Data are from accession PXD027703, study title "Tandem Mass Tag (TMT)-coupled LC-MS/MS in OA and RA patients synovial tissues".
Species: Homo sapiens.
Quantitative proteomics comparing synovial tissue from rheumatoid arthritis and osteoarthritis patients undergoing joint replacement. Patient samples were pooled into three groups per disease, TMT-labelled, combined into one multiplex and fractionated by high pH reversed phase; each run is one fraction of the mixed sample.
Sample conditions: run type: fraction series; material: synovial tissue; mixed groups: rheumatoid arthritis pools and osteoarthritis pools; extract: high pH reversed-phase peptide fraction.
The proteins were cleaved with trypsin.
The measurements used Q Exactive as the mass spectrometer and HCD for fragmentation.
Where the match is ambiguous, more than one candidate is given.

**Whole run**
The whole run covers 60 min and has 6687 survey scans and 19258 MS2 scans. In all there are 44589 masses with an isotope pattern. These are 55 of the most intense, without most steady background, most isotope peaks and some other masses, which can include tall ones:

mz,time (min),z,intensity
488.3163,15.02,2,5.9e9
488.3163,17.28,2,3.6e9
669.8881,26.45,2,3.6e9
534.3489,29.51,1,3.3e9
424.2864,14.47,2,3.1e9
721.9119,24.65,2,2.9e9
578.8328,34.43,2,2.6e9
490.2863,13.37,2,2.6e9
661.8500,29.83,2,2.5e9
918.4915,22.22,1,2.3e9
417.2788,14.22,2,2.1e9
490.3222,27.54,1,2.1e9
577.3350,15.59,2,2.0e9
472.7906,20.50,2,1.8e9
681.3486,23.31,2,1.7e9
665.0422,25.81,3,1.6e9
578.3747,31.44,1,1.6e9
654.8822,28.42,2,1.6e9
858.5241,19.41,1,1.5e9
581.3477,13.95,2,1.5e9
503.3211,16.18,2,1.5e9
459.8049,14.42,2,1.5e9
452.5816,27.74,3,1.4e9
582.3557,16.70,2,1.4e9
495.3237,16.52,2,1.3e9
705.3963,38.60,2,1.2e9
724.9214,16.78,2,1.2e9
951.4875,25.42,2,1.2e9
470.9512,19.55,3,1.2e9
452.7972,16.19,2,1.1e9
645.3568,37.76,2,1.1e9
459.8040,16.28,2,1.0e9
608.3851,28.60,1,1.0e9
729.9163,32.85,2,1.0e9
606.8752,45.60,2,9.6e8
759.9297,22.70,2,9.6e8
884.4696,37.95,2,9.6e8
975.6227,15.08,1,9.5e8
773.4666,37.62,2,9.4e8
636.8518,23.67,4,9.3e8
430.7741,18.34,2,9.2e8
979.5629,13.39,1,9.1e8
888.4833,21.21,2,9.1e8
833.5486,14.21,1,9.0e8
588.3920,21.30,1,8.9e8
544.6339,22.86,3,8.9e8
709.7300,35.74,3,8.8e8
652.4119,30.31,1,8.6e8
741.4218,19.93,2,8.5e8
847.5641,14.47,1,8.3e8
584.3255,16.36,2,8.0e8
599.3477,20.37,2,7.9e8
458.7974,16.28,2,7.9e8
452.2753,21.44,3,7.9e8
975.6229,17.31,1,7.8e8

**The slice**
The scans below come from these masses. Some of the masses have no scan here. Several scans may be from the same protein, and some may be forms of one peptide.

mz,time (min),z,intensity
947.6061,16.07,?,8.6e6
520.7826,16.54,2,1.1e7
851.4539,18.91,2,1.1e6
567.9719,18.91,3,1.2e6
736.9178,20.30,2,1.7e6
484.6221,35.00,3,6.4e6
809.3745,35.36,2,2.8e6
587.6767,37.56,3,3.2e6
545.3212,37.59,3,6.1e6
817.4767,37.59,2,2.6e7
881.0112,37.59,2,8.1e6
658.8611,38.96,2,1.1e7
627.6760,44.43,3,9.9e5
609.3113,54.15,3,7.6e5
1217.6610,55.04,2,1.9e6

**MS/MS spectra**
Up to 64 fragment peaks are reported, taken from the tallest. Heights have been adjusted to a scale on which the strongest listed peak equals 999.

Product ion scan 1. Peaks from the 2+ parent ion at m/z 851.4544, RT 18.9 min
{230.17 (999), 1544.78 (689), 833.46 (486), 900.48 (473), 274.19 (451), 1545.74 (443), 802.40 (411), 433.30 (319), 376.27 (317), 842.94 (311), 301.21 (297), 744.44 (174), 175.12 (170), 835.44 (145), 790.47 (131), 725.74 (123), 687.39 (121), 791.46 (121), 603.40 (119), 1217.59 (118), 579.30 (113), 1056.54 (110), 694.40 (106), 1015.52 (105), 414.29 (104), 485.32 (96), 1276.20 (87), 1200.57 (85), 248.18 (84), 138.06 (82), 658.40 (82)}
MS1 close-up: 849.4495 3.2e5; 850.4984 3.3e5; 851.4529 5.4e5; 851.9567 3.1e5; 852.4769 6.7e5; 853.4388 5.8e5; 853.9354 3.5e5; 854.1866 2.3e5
Peptide candidates:
1. [TMT6plex]-ALASDDHC[Carbamidomethyl]NLK[TMT6plex], 99%
Protein: Myomesin-1 (MYOM1, P52179)
Fragment annotation:
ion	m/z
intact tag	230.17
b1	301.21
y1	376.27
b2	414.29
b3	485.32
y3	603.40
b5	687.39
b6	802.40
precursor-NH3 2+	842.94
y5	900.48
y6	1015.52
y8-NH3	1200.57
y8	1217.59

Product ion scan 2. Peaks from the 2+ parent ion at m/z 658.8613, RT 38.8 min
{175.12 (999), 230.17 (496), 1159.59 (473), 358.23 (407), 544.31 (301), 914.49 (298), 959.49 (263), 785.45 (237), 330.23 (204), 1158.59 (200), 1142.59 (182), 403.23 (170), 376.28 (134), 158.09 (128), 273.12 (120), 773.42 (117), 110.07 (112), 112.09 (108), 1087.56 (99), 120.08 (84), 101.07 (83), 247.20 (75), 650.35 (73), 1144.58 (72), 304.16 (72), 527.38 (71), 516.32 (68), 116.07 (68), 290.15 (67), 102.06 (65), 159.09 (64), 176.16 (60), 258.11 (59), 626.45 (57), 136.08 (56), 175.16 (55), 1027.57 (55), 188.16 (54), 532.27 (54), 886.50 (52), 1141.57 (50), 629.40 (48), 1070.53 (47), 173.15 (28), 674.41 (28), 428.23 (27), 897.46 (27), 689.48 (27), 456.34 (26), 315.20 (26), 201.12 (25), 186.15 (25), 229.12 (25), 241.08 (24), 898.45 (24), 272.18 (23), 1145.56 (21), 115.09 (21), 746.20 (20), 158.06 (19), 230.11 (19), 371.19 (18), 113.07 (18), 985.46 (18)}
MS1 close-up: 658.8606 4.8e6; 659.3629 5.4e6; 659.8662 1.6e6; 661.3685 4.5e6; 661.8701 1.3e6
Peptide candidates:
1. [TMT6plex]-QWLQEIDR, 99%
Protein: Ras-related protein Rab-1A (RAB1A, P62820) (or a close relative)
Fragment annotation:
ion	m/z
immonium Q	101.07
immonium E	102.06
immonium R-NH3	112.09
y1-NH3	158.09
immonium W	159.09
y1	175.12
internal-ID-CO	201.12
internal-ID	229.12
internal-QE-CO	230.11
intact tag	230.17
internal-QE	258.11
y2-NH3	273.12
y2	290.15
a1	330.23
b1	358.23
internal-LQE	371.19
y3	403.23
internal-WLQ	428.23
a2	516.32
y4	532.27
b2	544.31
a3	629.40
precursor-NH3 2+	650.35
y6	773.42
b4	785.45
a5	886.50
b5-NH3	897.46
b5	914.49
y7	959.49
b6	1027.57
b7	1142.59

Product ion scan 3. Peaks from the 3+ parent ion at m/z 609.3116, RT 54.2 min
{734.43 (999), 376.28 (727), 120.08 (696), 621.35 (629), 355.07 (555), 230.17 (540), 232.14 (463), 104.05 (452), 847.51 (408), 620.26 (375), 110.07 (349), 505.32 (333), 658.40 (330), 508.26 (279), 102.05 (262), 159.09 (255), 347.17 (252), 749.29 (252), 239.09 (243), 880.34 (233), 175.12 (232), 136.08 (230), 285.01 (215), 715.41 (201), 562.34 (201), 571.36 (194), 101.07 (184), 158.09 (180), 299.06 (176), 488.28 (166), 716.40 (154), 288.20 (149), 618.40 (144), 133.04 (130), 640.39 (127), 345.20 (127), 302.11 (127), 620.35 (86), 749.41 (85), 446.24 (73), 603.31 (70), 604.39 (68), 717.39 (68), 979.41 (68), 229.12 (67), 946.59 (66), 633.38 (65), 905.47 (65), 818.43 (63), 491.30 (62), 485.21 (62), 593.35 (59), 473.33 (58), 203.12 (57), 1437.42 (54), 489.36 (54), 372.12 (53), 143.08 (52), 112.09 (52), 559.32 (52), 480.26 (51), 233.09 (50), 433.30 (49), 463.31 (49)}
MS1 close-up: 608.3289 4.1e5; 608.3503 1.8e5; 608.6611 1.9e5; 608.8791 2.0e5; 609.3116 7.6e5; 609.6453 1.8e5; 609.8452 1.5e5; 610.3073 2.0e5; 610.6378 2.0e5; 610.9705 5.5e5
Peptide candidates:
1. [TMT6plex]-DYLLLVMEGTDDGR, 99%
Protein: Adipocyte plasma membrane-associated protein (APMAP, Q9HDC9)
Fragment annotation:
ion	m/z
immonium E	102.05
immonium M	104.05
immonium R-NH3	112.09
immonium Y	136.08
y1-NH3	158.09
y1	175.12
intact tag	230.17
y2	232.14
b1	345.20
y3	347.17
a2	480.26
b2	508.26
a3	593.35
y6	620.26
b3	621.35
b4	734.43
y7	749.29
b5	847.51
y8	880.34
b6	946.59
y9	979.41

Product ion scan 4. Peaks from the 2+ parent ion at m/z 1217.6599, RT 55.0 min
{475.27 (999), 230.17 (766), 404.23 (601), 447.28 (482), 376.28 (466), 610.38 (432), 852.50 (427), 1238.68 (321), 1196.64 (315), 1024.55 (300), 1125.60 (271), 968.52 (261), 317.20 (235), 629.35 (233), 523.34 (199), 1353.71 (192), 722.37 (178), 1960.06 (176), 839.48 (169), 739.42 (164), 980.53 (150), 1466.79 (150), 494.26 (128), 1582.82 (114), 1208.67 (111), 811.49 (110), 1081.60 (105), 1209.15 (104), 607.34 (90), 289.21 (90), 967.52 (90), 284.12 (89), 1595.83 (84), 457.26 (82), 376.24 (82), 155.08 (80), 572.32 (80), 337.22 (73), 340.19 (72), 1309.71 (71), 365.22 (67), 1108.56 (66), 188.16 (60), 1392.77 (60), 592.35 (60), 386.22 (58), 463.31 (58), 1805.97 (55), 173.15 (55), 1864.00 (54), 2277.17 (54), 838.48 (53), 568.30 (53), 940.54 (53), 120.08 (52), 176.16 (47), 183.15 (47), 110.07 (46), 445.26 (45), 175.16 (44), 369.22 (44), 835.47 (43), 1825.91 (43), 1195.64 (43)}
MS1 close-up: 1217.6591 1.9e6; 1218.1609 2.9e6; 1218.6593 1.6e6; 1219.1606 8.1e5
Peptide candidates:
1. [TMT6plex]-SSAPGPLELDLTGDLESFK[TMT6plex], 99%
Protein: Rho GDP-dissociation inhibitor 1 (ARHGDIA, P52565)
Fragment annotation:
ion	m/z
immonium F	120.08
internal-PG	155.08
intact tag	230.17
a1	289.21
b1	317.20
internal-PLE	340.19
internal-PGPL	365.22
a2	376.24
y1	376.28
b2-H2O	386.22
b2	404.23
a3	447.28
b3-H2O	457.26
b3	475.27
internal-PGPLE	494.26
y2	523.34
internal-PLELD	568.30
b4	572.32
internal-PGPLEL	607.34
y3	610.38
b5	629.35
y4	739.42
a7	811.49
b7	839.48
y5	852.50
a8	940.54
y6	967.52
b8	968.52
y16 2+	980.53
y7	1024.55
b9	1081.60
y8	1125.60
b10	1196.64
precursor-NH3 2+	1209.15
y9	1238.68
b11	1309.71
y10	1353.71
b12-H2O	1392.77
y11	1466.79
b14	1582.82
y12	1595.83
y14	1805.97
y16	1960.06

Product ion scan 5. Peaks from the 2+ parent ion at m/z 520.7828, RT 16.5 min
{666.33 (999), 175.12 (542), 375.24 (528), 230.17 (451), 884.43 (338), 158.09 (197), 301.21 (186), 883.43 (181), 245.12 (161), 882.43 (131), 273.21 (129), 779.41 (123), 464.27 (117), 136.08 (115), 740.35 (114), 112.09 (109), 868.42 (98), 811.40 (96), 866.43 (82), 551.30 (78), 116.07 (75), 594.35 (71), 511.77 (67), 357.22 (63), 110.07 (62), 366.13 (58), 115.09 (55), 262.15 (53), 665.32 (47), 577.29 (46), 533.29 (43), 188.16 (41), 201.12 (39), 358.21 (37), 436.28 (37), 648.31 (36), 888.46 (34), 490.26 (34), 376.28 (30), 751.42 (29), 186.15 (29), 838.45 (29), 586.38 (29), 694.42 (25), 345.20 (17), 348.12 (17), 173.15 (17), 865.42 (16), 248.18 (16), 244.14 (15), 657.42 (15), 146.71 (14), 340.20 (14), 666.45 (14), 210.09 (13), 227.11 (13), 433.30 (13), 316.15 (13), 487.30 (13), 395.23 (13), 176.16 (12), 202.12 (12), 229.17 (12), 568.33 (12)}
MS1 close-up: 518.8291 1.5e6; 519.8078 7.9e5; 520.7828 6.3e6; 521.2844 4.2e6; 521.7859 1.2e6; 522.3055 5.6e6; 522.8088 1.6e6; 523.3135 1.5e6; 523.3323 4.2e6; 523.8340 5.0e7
Peptide candidates:
1. [TMT6plex]-AYSDLSR, 99%
Protein: Serum amyloid P-component (APCS, P02743)
Fragment annotation:
ion	m/z
immonium R-NH3	112.09
immonium Y	136.08
y1-NH3	158.09
y1	175.12
internal-LS	201.12
intact tag	230.17
y2-H2O	244.14
y2-NH3	245.12
y2	262.15
a1	273.21
b1	301.21
internal-SDL	316.15
internal-YSD-H2O	348.12
y3-H2O	357.22
y3-NH3	358.21
internal-YSD	366.13
y3	375.24
a2	436.28
b2	464.27
y4	490.26
precursor-H2O 2+	511.77
b3-H2O	533.29
b3	551.30
y5	577.29
b4-H2O	648.31
b4	666.33
y6	740.35
a5	751.42
b5	779.41

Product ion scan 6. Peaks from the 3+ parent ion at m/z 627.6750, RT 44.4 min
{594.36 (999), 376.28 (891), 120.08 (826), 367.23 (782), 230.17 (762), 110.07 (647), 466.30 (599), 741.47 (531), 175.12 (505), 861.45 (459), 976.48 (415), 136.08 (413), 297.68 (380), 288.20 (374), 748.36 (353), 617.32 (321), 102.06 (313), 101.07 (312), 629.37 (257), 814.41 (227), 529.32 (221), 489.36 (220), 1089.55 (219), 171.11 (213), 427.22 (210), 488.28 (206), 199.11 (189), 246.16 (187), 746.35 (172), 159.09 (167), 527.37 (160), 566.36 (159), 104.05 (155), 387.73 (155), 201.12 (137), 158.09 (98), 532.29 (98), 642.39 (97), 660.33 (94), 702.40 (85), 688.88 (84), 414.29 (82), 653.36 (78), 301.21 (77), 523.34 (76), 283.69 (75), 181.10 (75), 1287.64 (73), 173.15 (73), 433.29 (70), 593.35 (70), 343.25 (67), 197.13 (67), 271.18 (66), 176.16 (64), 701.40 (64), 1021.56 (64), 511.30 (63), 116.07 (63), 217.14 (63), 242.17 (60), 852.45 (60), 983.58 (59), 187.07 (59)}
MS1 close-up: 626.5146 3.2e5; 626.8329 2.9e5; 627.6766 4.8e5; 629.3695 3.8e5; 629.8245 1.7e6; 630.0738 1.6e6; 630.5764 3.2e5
Peptide candidates:
1. [TMT6plex]-HVQPTLDLMEAELR, 99%
Protein: Chondroitin sulfate proteoglycan 4 (CSPG4, Q6UVK1)
Fragment annotation:
ion	m/z
immonium Q	101.07
immonium E	102.06
immonium M	104.05
immonium H	110.07
y1-NH3	158.09
internal-PT-CO	171.11
y1	175.12
internal-PT-H2O	181.10
internal-PT	199.11
intact tag	230.17
y2-NH3	271.18
y2	288.20
b3 2+	297.68
b1	367.23
b5-H2O 2+	387.73
internal-PTLD	427.22
b2	466.30
y4	488.28
a3	566.36
b3	594.36
y5	617.32
y6	748.36
y7	861.45
y8	976.48
y9	1089.55

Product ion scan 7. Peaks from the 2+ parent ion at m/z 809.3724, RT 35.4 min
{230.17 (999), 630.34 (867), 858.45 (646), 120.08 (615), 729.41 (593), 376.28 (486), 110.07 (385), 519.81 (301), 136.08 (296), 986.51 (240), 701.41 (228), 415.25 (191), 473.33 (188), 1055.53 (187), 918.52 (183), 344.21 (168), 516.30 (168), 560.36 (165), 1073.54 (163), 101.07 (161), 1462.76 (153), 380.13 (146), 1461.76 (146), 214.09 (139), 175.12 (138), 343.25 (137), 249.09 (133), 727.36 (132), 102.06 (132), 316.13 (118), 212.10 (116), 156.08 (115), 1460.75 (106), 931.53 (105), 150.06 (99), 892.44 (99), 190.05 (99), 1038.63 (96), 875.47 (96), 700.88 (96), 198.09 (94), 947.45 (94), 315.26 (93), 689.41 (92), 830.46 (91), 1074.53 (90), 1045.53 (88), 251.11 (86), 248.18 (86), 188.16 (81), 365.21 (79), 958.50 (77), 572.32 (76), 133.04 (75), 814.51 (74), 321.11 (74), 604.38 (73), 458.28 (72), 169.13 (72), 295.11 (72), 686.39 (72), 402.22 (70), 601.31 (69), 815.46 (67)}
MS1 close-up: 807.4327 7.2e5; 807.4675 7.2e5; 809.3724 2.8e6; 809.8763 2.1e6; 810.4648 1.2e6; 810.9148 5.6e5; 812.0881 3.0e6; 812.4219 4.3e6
Peptide candidates:
1. [TMT6plex]-NATNVEQSFM[Oxidation]TM, 99%
Protein: Ras-related protein Rab-1A (RAB1A, P62820)
Fragment annotation:
ion	m/z
immonium Q	101.07
immonium E	102.06
immonium F	120.08
y1	150.06
intact tag	230.17
y2	251.11
b1	344.21
y3-H2O	380.13
b2	415.25
b3	516.30
b4	630.34
a5	701.41
b5	729.41
a6	830.46
b6	858.45
b7	986.51
b8-H2O	1055.53
b8	1073.54

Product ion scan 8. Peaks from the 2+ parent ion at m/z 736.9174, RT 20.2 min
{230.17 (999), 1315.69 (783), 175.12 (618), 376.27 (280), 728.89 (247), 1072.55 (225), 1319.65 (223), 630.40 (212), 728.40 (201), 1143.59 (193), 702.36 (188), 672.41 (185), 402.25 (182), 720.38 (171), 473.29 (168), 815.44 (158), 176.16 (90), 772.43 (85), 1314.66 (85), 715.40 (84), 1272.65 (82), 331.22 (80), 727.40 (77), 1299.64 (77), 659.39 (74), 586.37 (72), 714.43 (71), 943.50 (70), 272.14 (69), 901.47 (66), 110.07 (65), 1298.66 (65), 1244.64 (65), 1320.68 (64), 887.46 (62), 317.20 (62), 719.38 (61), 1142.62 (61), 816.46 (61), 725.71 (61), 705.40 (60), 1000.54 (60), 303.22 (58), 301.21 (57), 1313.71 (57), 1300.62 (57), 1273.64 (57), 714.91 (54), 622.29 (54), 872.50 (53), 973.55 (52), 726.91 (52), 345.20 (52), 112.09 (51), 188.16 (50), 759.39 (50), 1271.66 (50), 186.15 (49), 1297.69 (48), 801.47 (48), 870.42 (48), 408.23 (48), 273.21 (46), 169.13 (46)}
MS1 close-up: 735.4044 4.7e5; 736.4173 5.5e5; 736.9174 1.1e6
Peptide candidates:
1. [TMT6plex]-TAALQSATPVER, 99%
Protein: Dystrophin (DMD, P11532)
Fragment annotation:
ion	m/z
immonium R-NH3	112.09
y1	175.12
intact tag	230.17
a1	303.22
b1	331.22
b2	402.25
b3	473.29
b4	586.37
b5	714.43
precursor-NH3 2+	728.40
y7	759.39
b6	801.47
y8-NH3	870.42
b7	872.50
y8	887.46
b8	973.55
y9	1000.54
y11	1142.62

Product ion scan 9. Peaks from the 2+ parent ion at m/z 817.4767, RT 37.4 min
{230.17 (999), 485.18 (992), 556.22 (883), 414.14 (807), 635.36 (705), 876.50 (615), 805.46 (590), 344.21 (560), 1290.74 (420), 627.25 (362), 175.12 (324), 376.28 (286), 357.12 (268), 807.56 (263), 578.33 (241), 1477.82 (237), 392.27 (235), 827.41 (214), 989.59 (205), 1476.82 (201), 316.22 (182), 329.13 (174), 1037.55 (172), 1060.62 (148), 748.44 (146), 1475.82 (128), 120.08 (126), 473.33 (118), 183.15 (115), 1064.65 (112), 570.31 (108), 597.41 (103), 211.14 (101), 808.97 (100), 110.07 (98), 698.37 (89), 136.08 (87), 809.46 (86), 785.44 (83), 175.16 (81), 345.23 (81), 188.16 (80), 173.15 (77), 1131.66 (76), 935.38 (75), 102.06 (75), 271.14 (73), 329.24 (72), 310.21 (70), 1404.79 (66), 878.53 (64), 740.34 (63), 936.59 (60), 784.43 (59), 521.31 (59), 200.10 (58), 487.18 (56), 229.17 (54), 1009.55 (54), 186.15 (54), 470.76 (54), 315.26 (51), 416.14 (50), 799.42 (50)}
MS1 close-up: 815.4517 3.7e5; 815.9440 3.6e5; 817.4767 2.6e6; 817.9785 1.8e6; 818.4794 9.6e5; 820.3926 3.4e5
Peptide candidates:
1. [TMT6plex]-NPEQEPIPIVLR, 99%
Protein: Rho GTPase-activating protein 1 (ARHGAP1, Q07960)
Fragment annotation:
ion	m/z
immonium E	102.06
y1	175.12
intact tag	230.17
internal-PIV	310.21
a1	316.22
b1	344.21
b3	570.31
y5	597.41
b4	698.37
a5	799.42
precursor-NH3 2+	808.97
b5	827.41
y8	936.59
a7	1009.55
b7	1037.55
y9	1064.65
y11	1290.74

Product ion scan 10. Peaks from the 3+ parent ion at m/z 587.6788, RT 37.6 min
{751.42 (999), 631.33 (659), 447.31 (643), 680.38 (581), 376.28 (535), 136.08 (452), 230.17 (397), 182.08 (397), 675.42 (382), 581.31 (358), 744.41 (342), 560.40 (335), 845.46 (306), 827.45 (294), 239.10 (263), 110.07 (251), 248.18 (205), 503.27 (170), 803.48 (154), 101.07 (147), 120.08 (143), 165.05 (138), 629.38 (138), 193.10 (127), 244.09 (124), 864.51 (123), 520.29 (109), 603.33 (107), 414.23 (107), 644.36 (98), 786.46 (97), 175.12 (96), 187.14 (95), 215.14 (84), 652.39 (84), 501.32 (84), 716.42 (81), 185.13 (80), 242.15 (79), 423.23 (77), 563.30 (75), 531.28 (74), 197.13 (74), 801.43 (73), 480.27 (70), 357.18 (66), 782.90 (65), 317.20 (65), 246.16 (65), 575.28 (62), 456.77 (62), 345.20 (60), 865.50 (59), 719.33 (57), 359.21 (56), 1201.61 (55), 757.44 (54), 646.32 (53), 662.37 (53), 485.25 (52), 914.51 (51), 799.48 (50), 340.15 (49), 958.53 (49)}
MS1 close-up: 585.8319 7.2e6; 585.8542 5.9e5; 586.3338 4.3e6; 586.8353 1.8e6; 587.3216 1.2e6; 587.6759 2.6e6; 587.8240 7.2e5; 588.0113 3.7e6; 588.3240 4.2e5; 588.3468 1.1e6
Peptide candidates:
1. [TMT6plex]-EGSQLTLQDLAK[TMT6plex], 99%
Protein: Glutathione hydrolase 5 proenzyme (GGT5, P36269)
Fragment annotation:
ion	m/z
immonium Q	101.07
intact tag	230.17
internal-LQD	357.18
b1	359.21
y1	376.28
y2	447.31
b3-H2O	485.25
b3	503.27
y3	560.40
a4	603.33
b4	631.33
y4	675.42
a5	716.42
b5	744.41
y5-NH3	786.46
y5	803.48
b6-H2O	827.45
b6	845.46

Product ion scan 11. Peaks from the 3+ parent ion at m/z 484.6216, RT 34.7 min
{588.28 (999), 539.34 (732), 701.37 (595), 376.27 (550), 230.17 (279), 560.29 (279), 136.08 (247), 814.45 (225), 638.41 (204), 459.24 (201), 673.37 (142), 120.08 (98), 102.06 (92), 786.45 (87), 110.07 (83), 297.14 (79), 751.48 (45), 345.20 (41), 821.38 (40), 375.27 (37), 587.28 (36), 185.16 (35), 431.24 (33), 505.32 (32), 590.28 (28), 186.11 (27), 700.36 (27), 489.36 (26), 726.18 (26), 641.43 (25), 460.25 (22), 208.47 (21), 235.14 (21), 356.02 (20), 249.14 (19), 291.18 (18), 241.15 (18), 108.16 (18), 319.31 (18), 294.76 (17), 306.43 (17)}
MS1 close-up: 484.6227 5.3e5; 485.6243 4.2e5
Peptide candidates:
1. [TMT6plex]-DNELLVYK[TMT6plex], 99%
Protein: Serum amyloid P-component (APCS, P02743)
Fragment annotation:
ion	m/z
immonium E	102.06
immonium Y	136.08
intact tag	230.17
b1	345.20
y1	376.27
a2	431.24
b2	459.24
y2	539.34
a3	560.29
b3	588.28
y3	638.41
a4	673.37
b4	701.37
y4	751.48
b5	814.45

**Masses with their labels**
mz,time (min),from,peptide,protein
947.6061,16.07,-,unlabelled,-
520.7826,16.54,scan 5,[TMT6plex]-AYSDLSR,APCS
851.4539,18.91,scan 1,[TMT6plex]-ALASDDHC[Carbamidomethyl]NLK[TMT6plex],MYOM1
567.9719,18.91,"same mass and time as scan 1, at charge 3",[TMT6plex]-ALASDDHC[Carbamidomethyl]NLK[TMT6plex],MYOM1
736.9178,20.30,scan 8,[TMT6plex]-TAALQSATPVER,DMD
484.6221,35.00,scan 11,[TMT6plex]-DNELLVYK[TMT6plex],APCS
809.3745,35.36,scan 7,[TMT6plex]-NATNVEQSFM[Oxidation]TM,RAB1A
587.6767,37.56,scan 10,[TMT6plex]-EGSQLTLQDLAK[TMT6plex],GGT5
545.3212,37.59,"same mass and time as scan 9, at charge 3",[TMT6plex]-NPEQEPIPIVLR,ARHGAP1
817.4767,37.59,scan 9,[TMT6plex]-NPEQEPIPIVLR,ARHGAP1
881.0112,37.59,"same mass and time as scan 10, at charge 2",[TMT6plex]-EGSQLTLQDLAK[TMT6plex],GGT5
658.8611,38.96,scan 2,[TMT6plex]-QWLQEIDR,RAB1A (or a close relative)
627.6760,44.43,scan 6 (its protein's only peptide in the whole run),[TMT6plex]-HVQPTLDLMEAELR,CSPG4 (rests on one peptide)
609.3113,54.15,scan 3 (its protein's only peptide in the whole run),[TMT6plex]-DYLLLVMEGTDDGR,APMAP (rests on one peptide)
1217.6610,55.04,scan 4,[TMT6plex]-SSAPGPLELDLTGDLESFK[TMT6plex],ARHGDIA

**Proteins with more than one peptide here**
- Scans 2 and 7: 2 peptides of Ras-related protein Rab-1A (RAB1A, P62820). These scans cover residues 104-111 and 157-168 of its 205 residues. 1 of the peptides could also come from a close relative.
- Scans 5 and 11: 2 peptides of Serum amyloid P-component (APCS, P02743). These scans cover residues 58-64 and 77-84 of its 223 residues.